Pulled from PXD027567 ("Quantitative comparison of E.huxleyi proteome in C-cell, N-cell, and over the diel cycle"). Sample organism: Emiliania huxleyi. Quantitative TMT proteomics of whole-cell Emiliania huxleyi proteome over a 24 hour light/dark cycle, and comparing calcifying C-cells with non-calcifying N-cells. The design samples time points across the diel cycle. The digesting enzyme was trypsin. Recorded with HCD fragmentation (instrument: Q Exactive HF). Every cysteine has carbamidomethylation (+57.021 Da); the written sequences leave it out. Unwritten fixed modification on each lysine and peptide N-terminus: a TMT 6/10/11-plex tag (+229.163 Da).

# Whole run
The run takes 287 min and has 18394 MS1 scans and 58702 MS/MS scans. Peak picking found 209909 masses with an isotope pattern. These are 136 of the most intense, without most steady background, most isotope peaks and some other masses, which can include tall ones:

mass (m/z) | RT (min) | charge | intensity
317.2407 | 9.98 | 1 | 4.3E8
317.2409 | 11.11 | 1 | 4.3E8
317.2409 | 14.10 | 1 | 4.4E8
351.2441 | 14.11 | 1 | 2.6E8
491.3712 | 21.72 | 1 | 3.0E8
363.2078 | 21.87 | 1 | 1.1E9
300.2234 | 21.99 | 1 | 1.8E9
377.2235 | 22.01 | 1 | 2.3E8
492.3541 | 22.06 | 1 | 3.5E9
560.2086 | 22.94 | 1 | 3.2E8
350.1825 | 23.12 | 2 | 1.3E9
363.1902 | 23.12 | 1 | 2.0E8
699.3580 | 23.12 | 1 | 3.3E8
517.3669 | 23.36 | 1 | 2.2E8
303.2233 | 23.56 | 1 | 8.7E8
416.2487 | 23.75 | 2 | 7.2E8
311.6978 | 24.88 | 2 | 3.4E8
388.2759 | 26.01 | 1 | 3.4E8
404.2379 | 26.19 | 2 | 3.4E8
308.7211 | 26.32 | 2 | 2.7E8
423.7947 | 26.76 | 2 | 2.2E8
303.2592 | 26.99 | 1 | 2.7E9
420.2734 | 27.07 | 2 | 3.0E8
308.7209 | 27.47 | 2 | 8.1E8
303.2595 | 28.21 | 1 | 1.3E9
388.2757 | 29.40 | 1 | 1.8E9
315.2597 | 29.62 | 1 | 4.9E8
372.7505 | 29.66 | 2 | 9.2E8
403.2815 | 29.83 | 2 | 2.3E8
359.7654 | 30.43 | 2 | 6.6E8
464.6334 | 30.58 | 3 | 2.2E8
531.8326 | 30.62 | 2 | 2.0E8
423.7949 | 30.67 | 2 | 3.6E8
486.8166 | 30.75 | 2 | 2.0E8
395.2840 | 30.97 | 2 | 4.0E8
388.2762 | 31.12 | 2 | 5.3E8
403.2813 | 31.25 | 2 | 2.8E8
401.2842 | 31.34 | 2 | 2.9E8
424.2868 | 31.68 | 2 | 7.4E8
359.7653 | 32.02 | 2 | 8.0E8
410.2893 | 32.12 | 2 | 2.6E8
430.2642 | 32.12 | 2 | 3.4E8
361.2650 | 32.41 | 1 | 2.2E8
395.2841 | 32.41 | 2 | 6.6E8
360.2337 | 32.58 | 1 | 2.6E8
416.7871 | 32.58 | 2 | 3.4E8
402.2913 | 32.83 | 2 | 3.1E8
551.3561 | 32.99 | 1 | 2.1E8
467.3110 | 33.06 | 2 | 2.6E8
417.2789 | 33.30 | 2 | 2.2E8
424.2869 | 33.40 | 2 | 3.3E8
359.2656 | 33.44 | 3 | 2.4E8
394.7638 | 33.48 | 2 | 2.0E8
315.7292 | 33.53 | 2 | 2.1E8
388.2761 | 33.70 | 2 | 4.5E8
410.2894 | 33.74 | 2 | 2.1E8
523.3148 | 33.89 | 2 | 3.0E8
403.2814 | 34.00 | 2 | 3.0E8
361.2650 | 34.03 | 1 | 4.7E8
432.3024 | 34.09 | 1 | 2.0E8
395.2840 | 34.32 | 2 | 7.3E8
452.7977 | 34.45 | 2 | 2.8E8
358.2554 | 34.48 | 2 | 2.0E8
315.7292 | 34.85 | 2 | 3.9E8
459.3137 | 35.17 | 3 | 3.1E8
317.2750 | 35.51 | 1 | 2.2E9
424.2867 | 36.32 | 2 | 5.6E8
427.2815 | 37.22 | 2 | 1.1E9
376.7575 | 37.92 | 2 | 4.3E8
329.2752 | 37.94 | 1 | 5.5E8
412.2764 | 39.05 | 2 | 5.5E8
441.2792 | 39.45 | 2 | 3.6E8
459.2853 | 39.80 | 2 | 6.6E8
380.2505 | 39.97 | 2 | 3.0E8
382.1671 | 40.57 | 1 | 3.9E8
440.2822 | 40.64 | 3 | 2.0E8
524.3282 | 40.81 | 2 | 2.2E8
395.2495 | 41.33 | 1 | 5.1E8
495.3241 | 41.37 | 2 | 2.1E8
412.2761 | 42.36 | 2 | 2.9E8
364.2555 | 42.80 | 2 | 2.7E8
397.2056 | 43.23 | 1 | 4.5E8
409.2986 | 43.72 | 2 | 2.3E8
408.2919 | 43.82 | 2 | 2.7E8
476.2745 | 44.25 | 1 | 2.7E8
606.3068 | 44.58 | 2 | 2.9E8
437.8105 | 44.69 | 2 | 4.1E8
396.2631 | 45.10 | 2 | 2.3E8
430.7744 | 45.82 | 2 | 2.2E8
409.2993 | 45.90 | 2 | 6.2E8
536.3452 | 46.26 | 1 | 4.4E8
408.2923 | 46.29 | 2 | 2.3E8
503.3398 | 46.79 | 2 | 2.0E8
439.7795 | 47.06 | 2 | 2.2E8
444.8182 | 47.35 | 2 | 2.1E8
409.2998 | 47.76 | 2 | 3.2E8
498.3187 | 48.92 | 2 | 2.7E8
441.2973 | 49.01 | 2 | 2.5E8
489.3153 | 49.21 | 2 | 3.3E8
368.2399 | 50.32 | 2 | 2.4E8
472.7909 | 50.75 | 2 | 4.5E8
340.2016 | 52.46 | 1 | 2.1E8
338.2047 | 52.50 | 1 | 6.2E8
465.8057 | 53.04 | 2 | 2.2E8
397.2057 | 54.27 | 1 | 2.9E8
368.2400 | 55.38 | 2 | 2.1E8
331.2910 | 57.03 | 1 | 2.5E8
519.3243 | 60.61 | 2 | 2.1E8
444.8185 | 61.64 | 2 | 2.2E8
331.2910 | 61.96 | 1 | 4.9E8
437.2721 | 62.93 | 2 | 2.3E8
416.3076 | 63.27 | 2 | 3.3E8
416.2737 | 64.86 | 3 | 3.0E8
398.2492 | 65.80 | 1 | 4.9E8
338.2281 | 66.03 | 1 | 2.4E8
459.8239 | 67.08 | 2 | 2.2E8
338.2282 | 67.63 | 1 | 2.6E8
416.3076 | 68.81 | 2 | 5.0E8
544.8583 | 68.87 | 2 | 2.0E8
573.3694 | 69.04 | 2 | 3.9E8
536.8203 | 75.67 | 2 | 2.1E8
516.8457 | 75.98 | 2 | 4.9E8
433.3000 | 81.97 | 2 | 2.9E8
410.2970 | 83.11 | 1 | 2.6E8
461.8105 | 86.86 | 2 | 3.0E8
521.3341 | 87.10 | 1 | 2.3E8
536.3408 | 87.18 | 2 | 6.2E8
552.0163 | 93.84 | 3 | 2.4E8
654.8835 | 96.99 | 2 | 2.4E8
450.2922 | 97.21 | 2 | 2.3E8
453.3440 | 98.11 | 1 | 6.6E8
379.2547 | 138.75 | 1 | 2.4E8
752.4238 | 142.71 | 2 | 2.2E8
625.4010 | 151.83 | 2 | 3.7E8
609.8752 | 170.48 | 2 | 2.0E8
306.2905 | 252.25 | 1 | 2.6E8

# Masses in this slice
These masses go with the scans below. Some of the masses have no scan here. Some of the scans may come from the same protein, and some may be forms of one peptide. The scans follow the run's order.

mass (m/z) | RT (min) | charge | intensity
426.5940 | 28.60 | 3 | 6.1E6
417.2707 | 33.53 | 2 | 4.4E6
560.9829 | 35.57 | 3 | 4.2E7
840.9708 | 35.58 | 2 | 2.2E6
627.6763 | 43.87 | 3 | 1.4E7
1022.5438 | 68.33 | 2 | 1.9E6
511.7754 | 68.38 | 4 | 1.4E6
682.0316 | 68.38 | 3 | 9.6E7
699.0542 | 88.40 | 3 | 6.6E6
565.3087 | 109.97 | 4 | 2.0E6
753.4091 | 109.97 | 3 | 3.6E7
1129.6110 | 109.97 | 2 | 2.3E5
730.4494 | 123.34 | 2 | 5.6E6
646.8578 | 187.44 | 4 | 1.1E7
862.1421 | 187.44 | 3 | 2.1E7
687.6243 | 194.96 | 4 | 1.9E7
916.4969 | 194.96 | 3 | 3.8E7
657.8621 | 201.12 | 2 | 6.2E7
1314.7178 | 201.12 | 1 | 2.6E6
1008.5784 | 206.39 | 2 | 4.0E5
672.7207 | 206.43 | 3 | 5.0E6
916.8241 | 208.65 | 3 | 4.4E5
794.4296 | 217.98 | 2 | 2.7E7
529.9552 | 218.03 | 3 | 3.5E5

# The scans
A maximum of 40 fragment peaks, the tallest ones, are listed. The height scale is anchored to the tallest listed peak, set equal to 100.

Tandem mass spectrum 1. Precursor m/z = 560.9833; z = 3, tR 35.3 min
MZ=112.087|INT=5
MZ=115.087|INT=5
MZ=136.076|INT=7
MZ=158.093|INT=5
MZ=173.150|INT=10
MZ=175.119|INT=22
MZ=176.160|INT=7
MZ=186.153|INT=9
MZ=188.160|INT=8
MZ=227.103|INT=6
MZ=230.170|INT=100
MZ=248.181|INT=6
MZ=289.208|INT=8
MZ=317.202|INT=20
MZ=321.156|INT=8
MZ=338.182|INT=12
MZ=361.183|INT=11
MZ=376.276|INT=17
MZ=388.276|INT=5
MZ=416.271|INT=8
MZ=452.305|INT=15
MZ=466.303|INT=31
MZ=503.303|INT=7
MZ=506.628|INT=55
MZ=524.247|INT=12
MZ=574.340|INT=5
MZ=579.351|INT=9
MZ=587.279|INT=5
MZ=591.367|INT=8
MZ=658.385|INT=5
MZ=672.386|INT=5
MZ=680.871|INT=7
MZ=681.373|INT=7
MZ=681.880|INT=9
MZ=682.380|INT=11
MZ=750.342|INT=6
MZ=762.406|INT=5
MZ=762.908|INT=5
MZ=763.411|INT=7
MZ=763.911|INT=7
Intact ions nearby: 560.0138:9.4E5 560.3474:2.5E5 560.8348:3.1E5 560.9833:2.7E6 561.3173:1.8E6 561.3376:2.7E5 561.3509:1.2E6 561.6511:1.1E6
Ranked matches: {"SVSAKPEGERY": "99%"}
Protein: Multifunctional fusion protein (rbcS, Q4G3F3)
Labelled peaks: {"immonium R-NH3": 112.087, "immonium Y": 136.076, "cleaved tag": 230.170, "a1": 289.208, "b1": 317.202, "y2-NH3": 321.156, "y2": 338.182, "a2": 388.276, "b2": 416.271, "b5^2": 466.303, "b3": 503.303, "y4": 524.247, "b4": 574.340, "b7^2": 579.351, "b9^2": 672.386, "y6": 750.342}

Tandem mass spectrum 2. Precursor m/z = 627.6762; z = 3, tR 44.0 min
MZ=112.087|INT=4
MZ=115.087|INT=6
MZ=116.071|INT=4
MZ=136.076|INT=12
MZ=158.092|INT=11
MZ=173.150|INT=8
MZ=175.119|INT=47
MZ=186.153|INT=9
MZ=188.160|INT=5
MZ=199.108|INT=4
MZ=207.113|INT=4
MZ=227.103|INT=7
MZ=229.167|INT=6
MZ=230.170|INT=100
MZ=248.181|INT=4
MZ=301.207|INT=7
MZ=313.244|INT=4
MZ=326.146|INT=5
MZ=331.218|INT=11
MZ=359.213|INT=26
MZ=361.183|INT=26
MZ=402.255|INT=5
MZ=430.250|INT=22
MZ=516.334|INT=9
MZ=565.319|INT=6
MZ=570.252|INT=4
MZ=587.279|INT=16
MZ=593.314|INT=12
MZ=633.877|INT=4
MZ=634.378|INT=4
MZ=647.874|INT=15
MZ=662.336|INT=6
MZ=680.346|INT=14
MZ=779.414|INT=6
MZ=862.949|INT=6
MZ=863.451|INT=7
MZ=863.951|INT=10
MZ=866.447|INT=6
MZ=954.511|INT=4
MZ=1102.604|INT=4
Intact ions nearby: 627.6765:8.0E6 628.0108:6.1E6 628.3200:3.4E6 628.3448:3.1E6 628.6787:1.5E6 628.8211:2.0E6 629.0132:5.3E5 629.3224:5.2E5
Ranked matches: {"EAYSVSAKPEGER": "99%"}
Protein: Multifunctional fusion protein (rbcS, Q4G3F3)
Labelled peaks: {"immonium R-NH3": 112.087, "immonium Y": 136.076, "y1-NH3": 158.092, "y1": 175.119, "internal PE-CO": 199.108, "internal PE": 227.103, "cleaved tag": 230.170, "a1": 331.218, "b1": 359.213, "y3": 361.183, "a2": 402.255, "b2": 430.250, "internal SAK": 516.334, "a3": 565.319, "y5-NH3": 570.252, "y5": 587.279, "b3": 593.314, "b8^2": 647.874, "b4-H2O": 662.336, "b4": 680.346, "b5": 779.414, "b6": 866.447, "y8": 1102.604}

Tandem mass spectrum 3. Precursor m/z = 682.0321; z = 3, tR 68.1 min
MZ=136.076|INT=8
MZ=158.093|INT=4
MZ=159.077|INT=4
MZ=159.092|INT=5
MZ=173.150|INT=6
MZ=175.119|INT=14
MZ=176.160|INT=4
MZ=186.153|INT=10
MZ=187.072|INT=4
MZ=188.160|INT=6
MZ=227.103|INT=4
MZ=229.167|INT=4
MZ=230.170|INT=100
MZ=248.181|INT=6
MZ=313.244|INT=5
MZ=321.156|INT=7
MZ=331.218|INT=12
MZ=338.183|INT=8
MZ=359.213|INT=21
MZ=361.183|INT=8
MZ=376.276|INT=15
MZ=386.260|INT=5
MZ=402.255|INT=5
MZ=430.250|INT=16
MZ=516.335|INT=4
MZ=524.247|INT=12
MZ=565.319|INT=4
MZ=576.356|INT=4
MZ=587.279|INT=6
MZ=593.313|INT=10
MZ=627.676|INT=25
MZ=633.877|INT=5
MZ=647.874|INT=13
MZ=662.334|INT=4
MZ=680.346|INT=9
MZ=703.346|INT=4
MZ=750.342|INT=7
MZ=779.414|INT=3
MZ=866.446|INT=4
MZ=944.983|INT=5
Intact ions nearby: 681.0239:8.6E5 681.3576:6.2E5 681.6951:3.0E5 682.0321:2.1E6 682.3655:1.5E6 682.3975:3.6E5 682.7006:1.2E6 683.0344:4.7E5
Relative to scan 2, this peptide measures about 163.07 Da heavier. The peaks in common include scan 2's b1, b2, b3, b4, b5, b6 and b8^2. Moved by the same mass: scan 2's y1 to 338.183 (y2 here), y3 to 524.247 (y4 here), y5 to 750.342 (y6 here).
Ranked matches: {"EAYSVSAKPEGERY": "99%"}
Protein: Multifunctional fusion protein (rbcS, Q4G3F3)
Labelled peaks: {"immonium Y": 136.076, "cleaved tag": 230.170, "y2-NH3": 321.156, "a1": 331.218, "y2": 338.183, "b1": 359.213, "a2": 402.255, "b2": 430.250, "internal SAK": 516.335, "y4": 524.247, "a3": 565.319, "b3": 593.313, "b8^2": 647.874, "b4-H2O": 662.334, "b4": 680.346, "y6": 750.342, "b5": 779.414, "b6": 866.446}

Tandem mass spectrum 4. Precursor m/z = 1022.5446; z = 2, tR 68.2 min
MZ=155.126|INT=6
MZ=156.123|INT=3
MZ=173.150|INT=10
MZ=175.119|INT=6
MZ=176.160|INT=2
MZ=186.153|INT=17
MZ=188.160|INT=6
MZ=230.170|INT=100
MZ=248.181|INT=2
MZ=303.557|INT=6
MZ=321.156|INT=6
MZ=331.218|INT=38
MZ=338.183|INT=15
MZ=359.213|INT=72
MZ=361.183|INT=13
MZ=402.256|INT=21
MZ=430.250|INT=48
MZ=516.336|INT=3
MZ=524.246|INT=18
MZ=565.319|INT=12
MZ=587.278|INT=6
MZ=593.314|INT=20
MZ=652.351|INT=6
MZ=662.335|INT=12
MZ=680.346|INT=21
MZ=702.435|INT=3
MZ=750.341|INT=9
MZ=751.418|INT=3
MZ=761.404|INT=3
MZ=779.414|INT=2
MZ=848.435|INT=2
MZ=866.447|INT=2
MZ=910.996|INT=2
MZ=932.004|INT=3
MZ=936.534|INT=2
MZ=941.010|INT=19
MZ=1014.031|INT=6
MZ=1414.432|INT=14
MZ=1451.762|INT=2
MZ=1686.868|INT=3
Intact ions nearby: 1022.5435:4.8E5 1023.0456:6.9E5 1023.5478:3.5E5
The same neutral mass as scan 3, at another charge and at about the same time. Shared peaks include that scan's b2, b3, b4, b5, b6, y2, y4 and y6.
Ranked matches: {"EAYSVSAKPEGERY": "99%"}
Protein: Multifunctional fusion protein (rbcS, Q4G3F3)
Labelled peaks: {"cleaved tag": 230.170, "y2-NH3": 321.156, "a1": 331.218, "y2": 338.183, "b1": 359.213, "a2": 402.256, "b2": 430.250, "internal SAK": 516.336, "y4": 524.246, "a3": 565.319, "b3": 593.314, "a4": 652.351, "b4-H2O": 662.335, "b4": 680.346, "y6": 750.341, "a5": 751.418, "b5-H2O": 761.404, "b5": 779.414, "b6-H2O": 848.435, "b6": 866.447, "b13^2": 932.004, "precursor-NH3^2": 1014.031, "y11": 1451.762}

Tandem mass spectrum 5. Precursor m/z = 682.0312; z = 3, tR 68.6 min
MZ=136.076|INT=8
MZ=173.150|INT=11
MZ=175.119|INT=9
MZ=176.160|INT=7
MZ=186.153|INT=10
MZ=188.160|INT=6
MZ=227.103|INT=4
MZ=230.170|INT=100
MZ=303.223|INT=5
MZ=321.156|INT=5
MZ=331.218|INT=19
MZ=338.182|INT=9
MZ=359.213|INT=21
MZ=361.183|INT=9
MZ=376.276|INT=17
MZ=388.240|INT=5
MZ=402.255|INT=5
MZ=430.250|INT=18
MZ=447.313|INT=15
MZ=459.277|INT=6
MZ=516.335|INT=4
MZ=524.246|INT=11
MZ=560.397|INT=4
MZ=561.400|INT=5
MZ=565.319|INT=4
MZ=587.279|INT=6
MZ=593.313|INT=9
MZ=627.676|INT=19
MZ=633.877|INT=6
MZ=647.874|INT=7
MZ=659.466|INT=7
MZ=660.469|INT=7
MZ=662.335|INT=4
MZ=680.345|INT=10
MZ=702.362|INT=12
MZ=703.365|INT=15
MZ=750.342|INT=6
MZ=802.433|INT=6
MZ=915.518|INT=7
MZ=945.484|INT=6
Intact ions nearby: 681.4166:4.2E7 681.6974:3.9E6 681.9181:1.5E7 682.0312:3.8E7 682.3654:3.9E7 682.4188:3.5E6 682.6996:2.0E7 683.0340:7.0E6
Same precursor as scan 3. Recurring here: scan 3's b1, b2, b3, b4, b8^2, y2, y4 and y6.
Ranked matches: {"EAYSVSAKPEGERY": "99%"}
Protein: Multifunctional fusion protein (rbcS, Q4G3F3)
Labelled peaks: {"immonium Y": 136.076, "cleaved tag": 230.170, "y2-NH3": 321.156, "a1": 331.218, "y2": 338.182, "b1": 359.213, "a2": 402.255, "b2": 430.250, "internal SAK": 516.335, "y4": 524.246, "a3": 565.319, "b3": 593.313, "b8^2": 647.874, "b4-H2O": 662.335, "b4": 680.345, "y6": 750.342}

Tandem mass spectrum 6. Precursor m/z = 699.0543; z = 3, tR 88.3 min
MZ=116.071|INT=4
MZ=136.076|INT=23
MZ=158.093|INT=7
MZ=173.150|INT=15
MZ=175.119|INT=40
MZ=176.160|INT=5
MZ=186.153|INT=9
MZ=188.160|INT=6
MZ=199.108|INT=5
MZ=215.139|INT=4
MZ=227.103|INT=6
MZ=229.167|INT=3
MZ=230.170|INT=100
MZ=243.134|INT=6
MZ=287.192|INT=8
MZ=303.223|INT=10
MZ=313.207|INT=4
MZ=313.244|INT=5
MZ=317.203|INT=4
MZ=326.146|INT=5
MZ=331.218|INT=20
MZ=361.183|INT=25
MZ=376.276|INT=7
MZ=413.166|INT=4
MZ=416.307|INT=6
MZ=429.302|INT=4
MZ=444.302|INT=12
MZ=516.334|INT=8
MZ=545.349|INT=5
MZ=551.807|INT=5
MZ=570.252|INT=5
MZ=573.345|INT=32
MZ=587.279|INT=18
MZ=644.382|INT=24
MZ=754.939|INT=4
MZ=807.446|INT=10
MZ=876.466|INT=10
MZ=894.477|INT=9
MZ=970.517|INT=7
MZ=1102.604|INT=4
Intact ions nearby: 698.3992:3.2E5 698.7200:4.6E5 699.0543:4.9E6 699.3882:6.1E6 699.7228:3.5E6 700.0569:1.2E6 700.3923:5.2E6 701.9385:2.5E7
Against scan 2, the neutral mass is about 214.13 Da heavier. The peaks in common include scan 2's y1, y3, y5 and y8. Moved by the same mass, divided by the ion's charge: that scan's b1 to 573.345 (b3 here), b2 to 644.382 (b4 here), b3 to 807.446 (b5 here), b4 to 894.477 (b6 here), b8^2 to 754.939 (b10^2 here).
Ranked matches: {"TLEAYSVSAKPEGER": "99%"}
Protein: Multifunctional fusion protein (rbcS, Q4G3F3)
Labelled peaks: {"immonium Y": 136.076, "y1-NH3": 158.093, "y1": 175.119, "internal PE-CO": 199.108, "internal LE-CO": 215.139, "internal PE": 227.103, "cleaved tag": 230.170, "internal LE": 243.134, "a1": 303.223, "b1": 331.218, "y3": 361.183, "internal PEGE": 413.166, "a2": 416.307, "internal AK": 429.302, "b2": 444.302, "internal SAK": 516.334, "a3": 545.349, "y8^2": 551.807, "y5-NH3": 570.252, "b3": 573.345, "y5": 587.279, "b4": 644.382, "b10^2": 754.939, "b5": 807.446, "b6-H2O": 876.466, "b6": 894.477, "y8": 1102.604}

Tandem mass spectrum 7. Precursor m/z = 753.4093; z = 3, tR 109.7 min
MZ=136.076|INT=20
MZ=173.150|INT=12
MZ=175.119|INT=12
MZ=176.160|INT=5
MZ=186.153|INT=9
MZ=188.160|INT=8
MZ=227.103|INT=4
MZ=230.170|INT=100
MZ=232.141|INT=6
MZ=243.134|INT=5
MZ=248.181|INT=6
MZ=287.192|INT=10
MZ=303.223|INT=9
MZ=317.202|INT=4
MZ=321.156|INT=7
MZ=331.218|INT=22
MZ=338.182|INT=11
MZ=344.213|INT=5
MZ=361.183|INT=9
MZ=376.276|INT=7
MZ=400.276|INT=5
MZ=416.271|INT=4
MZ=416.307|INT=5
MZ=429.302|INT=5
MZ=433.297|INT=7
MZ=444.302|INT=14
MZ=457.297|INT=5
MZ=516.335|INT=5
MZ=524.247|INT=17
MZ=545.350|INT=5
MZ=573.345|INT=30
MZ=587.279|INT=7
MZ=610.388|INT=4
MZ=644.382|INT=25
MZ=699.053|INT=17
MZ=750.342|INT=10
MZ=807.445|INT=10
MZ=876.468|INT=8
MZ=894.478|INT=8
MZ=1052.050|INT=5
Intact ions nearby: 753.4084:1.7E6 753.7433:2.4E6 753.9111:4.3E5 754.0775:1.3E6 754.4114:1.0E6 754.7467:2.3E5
Compared with scan 6, the neutral mass is about 163.07 Da heavier. Recurring here: that scan's b1, b2, b3, b4, b5 and b6. Shifted by that mass: that scan's y1 to 338.182 (y2 here), y3 to 524.247 (y4 here), y5 to 750.342 (y6 here).
Ranked matches: {"TLEAYSVSAKPEGERY": "99%"}
Protein: Multifunctional fusion protein (rbcS, Q4G3F3)
Labelled peaks: {"immonium Y": 136.076, "internal PE": 227.103, "cleaved tag": 230.170, "internal LE": 243.134, "a1": 303.223, "y2-NH3": 321.156, "b1": 331.218, "y2": 338.182, "a2": 416.307, "internal AK": 429.302, "b2": 444.302, "internal SAK": 516.335, "y4": 524.247, "a3": 545.350, "b3": 573.345, "b4": 644.382, "y6": 750.342, "b5": 807.445, "b6-H2O": 876.468, "b6": 894.478}

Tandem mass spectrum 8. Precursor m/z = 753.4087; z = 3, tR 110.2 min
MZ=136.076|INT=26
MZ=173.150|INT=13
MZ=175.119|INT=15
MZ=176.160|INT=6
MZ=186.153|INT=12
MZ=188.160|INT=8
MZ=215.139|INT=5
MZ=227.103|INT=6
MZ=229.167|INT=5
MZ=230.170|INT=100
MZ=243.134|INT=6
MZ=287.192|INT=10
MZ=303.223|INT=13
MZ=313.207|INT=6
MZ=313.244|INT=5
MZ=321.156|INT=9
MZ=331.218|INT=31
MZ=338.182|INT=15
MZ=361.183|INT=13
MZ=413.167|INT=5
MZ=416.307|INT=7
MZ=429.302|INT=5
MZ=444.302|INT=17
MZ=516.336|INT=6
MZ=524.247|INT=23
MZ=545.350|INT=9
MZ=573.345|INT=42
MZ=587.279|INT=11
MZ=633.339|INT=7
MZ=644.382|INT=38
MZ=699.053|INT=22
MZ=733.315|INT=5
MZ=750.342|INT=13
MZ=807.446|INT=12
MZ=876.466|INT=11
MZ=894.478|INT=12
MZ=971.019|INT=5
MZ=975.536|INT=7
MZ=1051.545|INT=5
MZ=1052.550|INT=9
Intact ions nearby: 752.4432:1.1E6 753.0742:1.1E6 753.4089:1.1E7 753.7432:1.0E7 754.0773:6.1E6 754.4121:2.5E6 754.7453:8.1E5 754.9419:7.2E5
The same precursor as scan 7. Recurring here: that scan's b2, b3, b4, b5, b6, y2, y4 and y6.
Ranked matches: {"TLEAYSVSAKPEGERY": "99%"}
Protein: Multifunctional fusion protein (rbcS, Q4G3F3)
Labelled peaks: {"immonium Y": 136.076, "internal LE-CO": 215.139, "internal PE": 227.103, "cleaved tag": 230.170, "internal LE": 243.134, "a1": 303.223, "y2-NH3": 321.156, "b1": 331.218, "y2": 338.182, "internal PEGE": 413.167, "a2": 416.307, "internal AK": 429.302, "b2": 444.302, "internal SAK": 516.336, "y4": 524.247, "a3": 545.350, "b3": 573.345, "y9^2": 633.339, "b4": 644.382, "y6-NH3": 733.315, "y6": 750.342, "b5": 807.446, "b6-H2O": 876.466, "b6": 894.478, "b7-H2O": 975.536}

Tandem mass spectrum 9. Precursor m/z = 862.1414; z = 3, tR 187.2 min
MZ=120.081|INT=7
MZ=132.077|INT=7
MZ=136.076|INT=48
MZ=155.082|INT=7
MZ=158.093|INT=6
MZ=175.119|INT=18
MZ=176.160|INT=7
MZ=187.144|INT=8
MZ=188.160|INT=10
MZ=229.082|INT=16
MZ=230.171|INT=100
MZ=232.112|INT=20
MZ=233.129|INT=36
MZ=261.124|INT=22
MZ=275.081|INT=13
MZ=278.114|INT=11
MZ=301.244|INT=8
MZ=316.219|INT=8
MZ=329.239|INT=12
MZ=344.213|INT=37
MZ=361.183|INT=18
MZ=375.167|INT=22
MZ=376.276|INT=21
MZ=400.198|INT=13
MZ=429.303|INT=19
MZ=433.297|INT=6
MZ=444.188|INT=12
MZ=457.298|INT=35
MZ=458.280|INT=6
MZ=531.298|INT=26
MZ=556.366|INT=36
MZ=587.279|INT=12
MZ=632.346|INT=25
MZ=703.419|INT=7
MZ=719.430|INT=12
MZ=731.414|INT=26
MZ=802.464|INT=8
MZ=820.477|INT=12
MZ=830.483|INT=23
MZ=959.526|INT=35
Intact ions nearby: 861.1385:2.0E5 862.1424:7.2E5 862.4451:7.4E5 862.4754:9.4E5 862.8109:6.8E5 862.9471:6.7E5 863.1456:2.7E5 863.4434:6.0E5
Relative to scan 6, this peptide measures about 489.26 Da heavier. Recurring here: that scan's y1, y3 and y5. Moved by the same mass: scan 6's b1 to 820.477 (b5 here).
Ranked matches: {"NLVYTLEAYSVSAKPEGER": "90%"}
Protein: Multifunctional fusion protein (rbcS, Q4G3F3)
Labelled peaks: {"immonium Y": 136.076, "y1-NH3": 158.093, "y1": 175.119, "cleaved tag": 230.171, "a1": 316.219, "b1": 344.213, "y3": 361.183, "a2": 429.303, "b2": 457.298, "b3": 556.366, "y5": 587.279, "b4": 719.430, "b5-H2O": 802.464, "b5": 820.477}

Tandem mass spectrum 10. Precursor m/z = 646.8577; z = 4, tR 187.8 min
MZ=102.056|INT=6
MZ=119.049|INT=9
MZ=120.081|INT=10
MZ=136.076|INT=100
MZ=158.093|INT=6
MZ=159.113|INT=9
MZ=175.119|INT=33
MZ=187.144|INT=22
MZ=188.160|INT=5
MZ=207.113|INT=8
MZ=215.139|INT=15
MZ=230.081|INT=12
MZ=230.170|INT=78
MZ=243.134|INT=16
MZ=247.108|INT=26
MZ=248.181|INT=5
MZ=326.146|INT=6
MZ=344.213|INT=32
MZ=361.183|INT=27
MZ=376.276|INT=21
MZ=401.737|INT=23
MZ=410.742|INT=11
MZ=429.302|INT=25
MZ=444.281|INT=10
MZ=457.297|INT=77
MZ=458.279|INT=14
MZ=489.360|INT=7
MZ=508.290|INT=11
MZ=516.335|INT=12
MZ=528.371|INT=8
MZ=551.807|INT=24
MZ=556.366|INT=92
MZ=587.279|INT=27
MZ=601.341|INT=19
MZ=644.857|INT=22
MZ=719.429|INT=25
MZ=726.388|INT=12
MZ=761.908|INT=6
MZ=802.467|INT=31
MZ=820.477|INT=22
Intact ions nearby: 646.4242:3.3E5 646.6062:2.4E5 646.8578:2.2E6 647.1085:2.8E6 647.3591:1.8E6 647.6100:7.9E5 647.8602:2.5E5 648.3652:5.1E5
Same neutral mass as scan 9, at another charge. Shared peaks include that scan's b1, b2, b3, b4, b5, y1, y3 and y5.
Ranked matches: {"NLVYTLEAYSVSAKPEGER": "99%"}
Protein: Multifunctional fusion protein (rbcS, Q4G3F3)
Labelled peaks: {"immonium E": 102.056, "immonium Y": 136.076, "y1-NH3": 158.093, "y1": 175.119, "internal TL-CO": 187.144, "internal TL": 215.139, "cleaved tag": 230.170, "internal LE": 243.134, "b1": 344.213, "y3": 361.183, "a2": 429.302, "b2": 457.297, "y7^2": 508.290, "internal SAK": 516.335, "a3": 528.371, "y8^2": 551.807, "b3": 556.366, "y5": 587.279, "y9^2": 601.341, "y10^2": 644.857, "b4": 719.429, "y11^2": 726.388, "y12^2": 761.908, "b5-H2O": 802.467, "b5": 820.477}

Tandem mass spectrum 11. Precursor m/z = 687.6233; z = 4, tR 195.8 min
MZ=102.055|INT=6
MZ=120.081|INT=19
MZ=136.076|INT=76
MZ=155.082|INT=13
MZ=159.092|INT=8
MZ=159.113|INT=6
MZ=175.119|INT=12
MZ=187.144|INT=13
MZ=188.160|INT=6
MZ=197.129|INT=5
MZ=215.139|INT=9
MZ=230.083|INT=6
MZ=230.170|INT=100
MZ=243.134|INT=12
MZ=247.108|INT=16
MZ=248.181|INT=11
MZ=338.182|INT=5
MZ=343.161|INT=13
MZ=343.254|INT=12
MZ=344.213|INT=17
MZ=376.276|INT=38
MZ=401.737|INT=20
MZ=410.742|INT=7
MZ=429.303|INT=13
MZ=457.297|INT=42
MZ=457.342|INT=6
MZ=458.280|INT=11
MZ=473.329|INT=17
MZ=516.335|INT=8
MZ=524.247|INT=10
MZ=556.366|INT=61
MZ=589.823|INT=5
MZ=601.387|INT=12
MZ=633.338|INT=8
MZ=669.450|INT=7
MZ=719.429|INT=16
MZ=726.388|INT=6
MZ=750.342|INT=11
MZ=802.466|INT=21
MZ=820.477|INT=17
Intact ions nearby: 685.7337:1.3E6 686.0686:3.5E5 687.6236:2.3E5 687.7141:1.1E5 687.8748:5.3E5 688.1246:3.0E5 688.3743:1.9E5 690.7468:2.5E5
Relative to scan 9, this peptide measures about 163.06 Da heavier. Shared peaks include scan 9's b1, b2, b3, b4 and b5. Moved by the same mass: scan 9's y1 to 338.182 (y2 here), y3 to 524.247 (y4 here), y5 to 750.342 (y6 here).
Ranked matches: {"NLVYTLEAYSVSAKPEGERY": "99%"}
Protein: Multifunctional fusion protein (rbcS, Q4G3F3)
Labelled peaks: {"immonium E": 102.055, "immonium Y": 136.076, "internal TL-CO": 187.144, "internal TL-H2O": 197.129, "internal TL": 215.139, "cleaved tag": 230.170, "internal LE": 243.134, "y2": 338.182, "b1": 344.213, "a2": 429.303, "b2": 457.297, "internal SAK": 516.335, "y4": 524.247, "b3": 556.366, "y8^2": 589.823, "y9^2": 633.338, "b4": 719.429, "y11^2": 726.388, "y6": 750.342, "b5-H2O": 802.466, "b5": 820.477}

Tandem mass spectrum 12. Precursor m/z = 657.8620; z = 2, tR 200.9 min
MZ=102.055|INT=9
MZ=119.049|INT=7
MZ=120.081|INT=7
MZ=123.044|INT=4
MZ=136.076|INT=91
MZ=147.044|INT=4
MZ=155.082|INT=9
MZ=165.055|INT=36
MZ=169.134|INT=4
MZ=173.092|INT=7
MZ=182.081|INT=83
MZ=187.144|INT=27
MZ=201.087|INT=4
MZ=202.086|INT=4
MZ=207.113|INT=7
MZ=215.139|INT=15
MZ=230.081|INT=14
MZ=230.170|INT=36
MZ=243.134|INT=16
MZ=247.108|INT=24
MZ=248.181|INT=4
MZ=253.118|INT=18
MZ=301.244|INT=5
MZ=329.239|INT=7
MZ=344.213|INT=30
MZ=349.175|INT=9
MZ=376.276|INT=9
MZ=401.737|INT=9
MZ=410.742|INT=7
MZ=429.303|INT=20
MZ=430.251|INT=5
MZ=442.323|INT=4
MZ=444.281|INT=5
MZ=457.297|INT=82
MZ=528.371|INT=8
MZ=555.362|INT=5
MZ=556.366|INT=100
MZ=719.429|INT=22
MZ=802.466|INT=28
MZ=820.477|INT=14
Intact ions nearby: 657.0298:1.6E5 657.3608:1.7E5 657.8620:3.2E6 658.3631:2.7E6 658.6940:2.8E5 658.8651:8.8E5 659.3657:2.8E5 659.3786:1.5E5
Compared with scan 10, the neutral mass is about 1269.69 Da lighter. The peaks in common include scan 10's b1, b2, b3, b4 and b5.
Ranked matches: {"NLVYTLEAY": "99%"}
Protein: Multifunctional fusion protein (rbcS, Q4G3F3)
Labelled peaks: {"immonium E": 102.055, "immonium Y": 136.076, "internal EA-CO": 173.092, "y1": 182.081, "internal TL-CO": 187.144, "internal EA": 201.087, "internal TL": 215.139, "cleaved tag": 230.170, "internal LE": 243.134, "y2": 253.118, "b1": 344.213, "a2": 429.303, "b2": 457.297, "a3": 528.371, "b3": 556.366, "b4": 719.429, "b5-H2O": 802.466, "b5": 820.477}

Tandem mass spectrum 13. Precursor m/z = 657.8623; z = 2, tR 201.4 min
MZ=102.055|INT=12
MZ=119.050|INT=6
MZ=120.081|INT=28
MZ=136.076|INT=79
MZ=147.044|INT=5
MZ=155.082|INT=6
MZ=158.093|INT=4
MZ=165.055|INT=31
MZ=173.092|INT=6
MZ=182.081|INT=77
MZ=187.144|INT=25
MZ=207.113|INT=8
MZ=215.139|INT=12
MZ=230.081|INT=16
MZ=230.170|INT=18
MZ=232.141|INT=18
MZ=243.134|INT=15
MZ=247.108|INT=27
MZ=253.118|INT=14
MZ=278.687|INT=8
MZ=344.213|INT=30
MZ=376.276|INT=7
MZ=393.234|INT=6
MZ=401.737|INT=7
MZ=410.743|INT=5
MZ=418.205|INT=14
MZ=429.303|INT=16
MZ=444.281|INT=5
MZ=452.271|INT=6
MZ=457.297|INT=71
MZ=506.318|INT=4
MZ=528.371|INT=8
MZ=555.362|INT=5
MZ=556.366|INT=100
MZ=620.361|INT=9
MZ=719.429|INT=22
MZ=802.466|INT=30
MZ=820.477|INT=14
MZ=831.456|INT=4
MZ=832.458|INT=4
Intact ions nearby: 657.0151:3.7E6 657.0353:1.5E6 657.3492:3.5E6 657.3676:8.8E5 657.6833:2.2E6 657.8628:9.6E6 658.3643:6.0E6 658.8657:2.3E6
The same precursor as scan 12. Shared peaks include that scan's b1, b2, b3, b4, b5, y1 and y2.
Ranked matches: {"NLVYTLEAY": "99%"}
Protein: Multifunctional fusion protein (rbcS, Q4G3F3)
Labelled peaks: {"immonium E": 102.055, "immonium Y": 136.076, "y1": 182.081, "internal TL-CO": 187.144, "internal TL": 215.139, "cleaved tag": 230.170, "internal LE": 243.134, "y2": 253.118, "b1": 344.213, "a2": 429.303, "b2": 457.297, "a3": 528.371, "b3": 556.366, "b4": 719.429, "b5-H2O": 802.466, "b5": 820.477}

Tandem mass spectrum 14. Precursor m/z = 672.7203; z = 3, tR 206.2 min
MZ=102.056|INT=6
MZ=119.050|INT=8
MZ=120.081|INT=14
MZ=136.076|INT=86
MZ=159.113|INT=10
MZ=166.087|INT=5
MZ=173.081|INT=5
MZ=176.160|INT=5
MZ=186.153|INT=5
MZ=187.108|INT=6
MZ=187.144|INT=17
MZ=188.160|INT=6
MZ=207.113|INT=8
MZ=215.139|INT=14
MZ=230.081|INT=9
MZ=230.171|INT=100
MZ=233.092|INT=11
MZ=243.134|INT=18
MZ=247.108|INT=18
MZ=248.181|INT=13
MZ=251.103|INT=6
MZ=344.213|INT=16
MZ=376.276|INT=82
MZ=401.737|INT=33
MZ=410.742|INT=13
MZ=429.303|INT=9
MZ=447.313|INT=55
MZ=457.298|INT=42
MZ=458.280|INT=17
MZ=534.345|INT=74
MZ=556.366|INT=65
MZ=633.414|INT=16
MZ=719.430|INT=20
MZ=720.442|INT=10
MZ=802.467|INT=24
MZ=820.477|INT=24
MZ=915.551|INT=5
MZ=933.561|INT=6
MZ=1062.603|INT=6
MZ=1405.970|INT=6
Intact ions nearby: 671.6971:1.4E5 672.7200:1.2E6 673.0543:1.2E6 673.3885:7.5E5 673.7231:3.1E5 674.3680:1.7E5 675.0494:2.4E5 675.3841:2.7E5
Against scan 10, the neutral mass is about 568.26 Da lighter. Shared peaks include scan 10's b1, b2, b3, b4 and b5.
Ranked matches: {"NLVYTLEAYSVSAK": "99%"}
Protein: Multifunctional fusion protein (rbcS, Q4G3F3)
Labelled peaks: {"immonium E": 102.056, "immonium Y": 136.076, "internal SV-CO": 159.113, "internal SV": 187.108, "internal TL-CO": 187.144, "internal TL": 215.139, "cleaved tag": 230.171, "internal YS-H2O": 233.092, "internal LE": 243.134, "internal YS": 251.103, "b1": 344.213, "y1": 376.276, "a2": 429.303, "y2": 447.313, "b2": 457.298, "y3": 534.345, "b3": 556.366, "y4": 633.414, "b4": 719.430, "y5": 720.442, "b5-H2O": 802.467, "b5": 820.477, "b6-H2O": 915.551, "b6": 933.561, "b7": 1062.603}

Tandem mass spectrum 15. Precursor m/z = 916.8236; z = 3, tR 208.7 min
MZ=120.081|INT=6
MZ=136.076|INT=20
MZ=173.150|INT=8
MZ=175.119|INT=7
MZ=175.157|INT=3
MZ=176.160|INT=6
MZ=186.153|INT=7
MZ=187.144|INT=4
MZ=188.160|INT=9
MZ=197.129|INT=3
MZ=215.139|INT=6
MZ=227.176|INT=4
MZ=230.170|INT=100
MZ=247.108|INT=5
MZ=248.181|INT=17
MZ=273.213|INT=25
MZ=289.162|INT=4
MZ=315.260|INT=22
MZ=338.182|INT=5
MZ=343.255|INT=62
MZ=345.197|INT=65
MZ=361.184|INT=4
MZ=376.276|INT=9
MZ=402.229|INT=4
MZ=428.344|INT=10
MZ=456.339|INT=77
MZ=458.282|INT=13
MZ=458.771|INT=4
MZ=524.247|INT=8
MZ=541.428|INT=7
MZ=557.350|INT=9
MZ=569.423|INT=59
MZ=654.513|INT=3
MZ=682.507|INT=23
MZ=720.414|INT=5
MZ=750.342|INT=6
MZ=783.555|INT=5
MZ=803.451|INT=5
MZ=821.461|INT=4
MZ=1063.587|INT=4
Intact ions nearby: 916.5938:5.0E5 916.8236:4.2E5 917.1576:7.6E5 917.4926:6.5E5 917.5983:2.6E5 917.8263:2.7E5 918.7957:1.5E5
Compared with scan 11, this peptide measures about 0.98 Da heavier. Recurring here: that scan's y2, y4 and y6. Moved by the same mass: scan 11's b1 to 345.197, b2 to 458.282, b3 to 557.350, b4 to 720.414, b5 to 821.461.
Ranked matches: {"N(+0.98)LVYTLEAYSVSAKPEGERY": "90%"}
Protein: Multifunctional fusion protein (rbcS, Q4G3F3)
Labelled peaks: {"immonium Y": 136.076, "cleaved tag": 230.170, "y2": 338.182, "b1": 345.197, "b2": 458.282, "y4": 524.247, "b3": 557.350, "b4": 720.414, "y6": 750.342, "b5-H2O": 803.451, "b5": 821.461, "b7": 1063.587}

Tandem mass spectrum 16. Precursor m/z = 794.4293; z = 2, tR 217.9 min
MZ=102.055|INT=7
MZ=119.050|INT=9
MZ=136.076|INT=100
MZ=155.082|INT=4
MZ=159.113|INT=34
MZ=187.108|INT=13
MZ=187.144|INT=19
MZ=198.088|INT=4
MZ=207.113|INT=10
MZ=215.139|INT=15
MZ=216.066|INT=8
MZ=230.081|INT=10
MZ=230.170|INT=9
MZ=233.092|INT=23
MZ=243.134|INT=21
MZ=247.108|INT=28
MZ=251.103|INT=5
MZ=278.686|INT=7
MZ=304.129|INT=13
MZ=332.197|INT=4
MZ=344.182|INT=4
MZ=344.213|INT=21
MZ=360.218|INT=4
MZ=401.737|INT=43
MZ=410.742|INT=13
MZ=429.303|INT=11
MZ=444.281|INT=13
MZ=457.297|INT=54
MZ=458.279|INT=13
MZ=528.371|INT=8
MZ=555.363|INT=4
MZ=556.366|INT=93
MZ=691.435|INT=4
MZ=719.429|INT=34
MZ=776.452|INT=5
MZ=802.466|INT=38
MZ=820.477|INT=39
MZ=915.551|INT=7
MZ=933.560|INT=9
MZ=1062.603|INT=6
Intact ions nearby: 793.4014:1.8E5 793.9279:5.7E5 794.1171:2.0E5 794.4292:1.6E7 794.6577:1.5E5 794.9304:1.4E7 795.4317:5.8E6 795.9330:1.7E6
Against scan 13, this peptide measures about 273.13 Da heavier. Shared peaks include that scan's b1, b2, b3, b4 and b5.
Ranked matches: {"NLVYTLEAYSVS": "99%"}
Protein: Multifunctional fusion protein (rbcS, Q4G3F3)
Labelled peaks: {"immonium E": 102.055, "immonium Y": 136.076, "y2-H2O": 187.108, "internal TL-CO": 187.144, "internal TL": 215.139, "cleaved tag": 230.170, "internal YS-H2O": 233.092, "internal LE": 243.134, "internal YS": 251.103, "internal TLE": 344.182, "b1": 344.213, "a2": 429.303, "b2": 457.297, "a3": 528.371, "b3": 556.366, "a4": 691.435, "b4": 719.429, "b5-H2O": 802.466, "b5": 820.477, "b6-H2O": 915.551, "b6": 933.560, "b7": 1062.603}

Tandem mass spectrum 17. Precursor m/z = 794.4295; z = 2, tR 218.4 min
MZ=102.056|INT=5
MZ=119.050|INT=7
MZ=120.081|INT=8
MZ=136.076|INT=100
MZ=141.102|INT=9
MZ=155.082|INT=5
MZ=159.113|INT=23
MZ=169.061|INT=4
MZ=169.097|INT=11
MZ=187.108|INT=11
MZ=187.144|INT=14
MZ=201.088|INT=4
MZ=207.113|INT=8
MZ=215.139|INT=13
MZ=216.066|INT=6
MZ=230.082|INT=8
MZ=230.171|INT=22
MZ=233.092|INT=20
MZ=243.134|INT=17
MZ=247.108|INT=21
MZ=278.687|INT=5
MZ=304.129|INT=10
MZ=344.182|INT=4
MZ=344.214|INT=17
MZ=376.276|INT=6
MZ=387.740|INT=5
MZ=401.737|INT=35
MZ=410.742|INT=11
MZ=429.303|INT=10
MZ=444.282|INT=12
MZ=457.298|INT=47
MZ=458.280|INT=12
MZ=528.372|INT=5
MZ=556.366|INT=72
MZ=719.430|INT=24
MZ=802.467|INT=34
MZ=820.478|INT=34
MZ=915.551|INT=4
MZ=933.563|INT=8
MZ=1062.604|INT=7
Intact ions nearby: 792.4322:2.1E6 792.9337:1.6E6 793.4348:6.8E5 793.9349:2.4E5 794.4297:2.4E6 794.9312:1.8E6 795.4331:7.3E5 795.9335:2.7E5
Same precursor as scan 16. Recurring here: scan 16's b1, b2, b3, b4, b5, b6 and b7.
Ranked matches: {"NLVYTLEAYSVS": "99%"}
Protein: Multifunctional fusion protein (rbcS, Q4G3F3)
Labelled peaks: {"immonium E": 102.056, "immonium Y": 136.076, "y2-H2O": 187.108, "internal TL-CO": 187.144, "internal EA": 201.088, "internal TL": 215.139, "cleaved tag": 230.171, "internal LE": 243.134, "internal TLE": 344.182, "b1": 344.214, "a2": 429.303, "b2": 457.298, "a3": 528.372, "b3": 556.366, "b4": 719.430, "b5-H2O": 802.467, "b5": 820.478, "b6-H2O": 915.551, "b6": 933.563, "b7": 1062.604}

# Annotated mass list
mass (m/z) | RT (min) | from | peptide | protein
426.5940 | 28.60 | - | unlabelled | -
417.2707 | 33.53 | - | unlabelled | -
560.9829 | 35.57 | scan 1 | SVSAKPEGERY | rbcS
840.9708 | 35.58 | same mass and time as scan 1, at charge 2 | SVSAKPEGERY | rbcS
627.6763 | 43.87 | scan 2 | EAYSVSAKPEGER | rbcS
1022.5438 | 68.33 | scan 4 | EAYSVSAKPEGERY | rbcS
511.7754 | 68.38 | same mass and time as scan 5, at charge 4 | EAYSVSAKPEGERY | rbcS
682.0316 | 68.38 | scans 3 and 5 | EAYSVSAKPEGERY | rbcS
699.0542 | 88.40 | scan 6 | TLEAYSVSAKPEGER | rbcS
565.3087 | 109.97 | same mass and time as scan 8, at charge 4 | TLEAYSVSAKPEGERY | rbcS
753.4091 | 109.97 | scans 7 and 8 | TLEAYSVSAKPEGERY | rbcS
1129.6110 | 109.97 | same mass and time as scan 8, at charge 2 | TLEAYSVSAKPEGERY | rbcS
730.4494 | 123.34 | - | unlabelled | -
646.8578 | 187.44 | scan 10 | NLVYTLEAYSVSAKPEGER | rbcS
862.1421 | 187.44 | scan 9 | NLVYTLEAYSVSAKPEGER | rbcS
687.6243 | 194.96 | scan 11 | NLVYTLEAYSVSAKPEGERY | rbcS
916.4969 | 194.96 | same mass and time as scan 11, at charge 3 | NLVYTLEAYSVSAKPEGERY | rbcS
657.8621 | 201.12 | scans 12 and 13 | NLVYTLEAY | rbcS
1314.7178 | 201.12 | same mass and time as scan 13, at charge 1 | NLVYTLEAY | rbcS
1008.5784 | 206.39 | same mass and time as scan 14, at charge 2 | NLVYTLEAYSVSAK | rbcS
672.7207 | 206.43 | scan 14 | NLVYTLEAYSVSAK | rbcS
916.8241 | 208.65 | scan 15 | N(+0.98)LVYTLEAYSVSAKPEGERY | rbcS
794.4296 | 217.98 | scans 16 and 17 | NLVYTLEAYSVS | rbcS
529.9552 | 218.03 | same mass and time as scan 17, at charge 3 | NLVYTLEAYSVS | rbcS

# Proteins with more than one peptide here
- Scans 1, 2, 3, 4, 5, 6, 7, 8, 9, 10, 11, 12, 13, 14, 15, 16 and 17: 10 peptides of Multifunctional fusion protein (rbcS, Q4G3F3). These scans cover residues 120-139 of its 139 residues.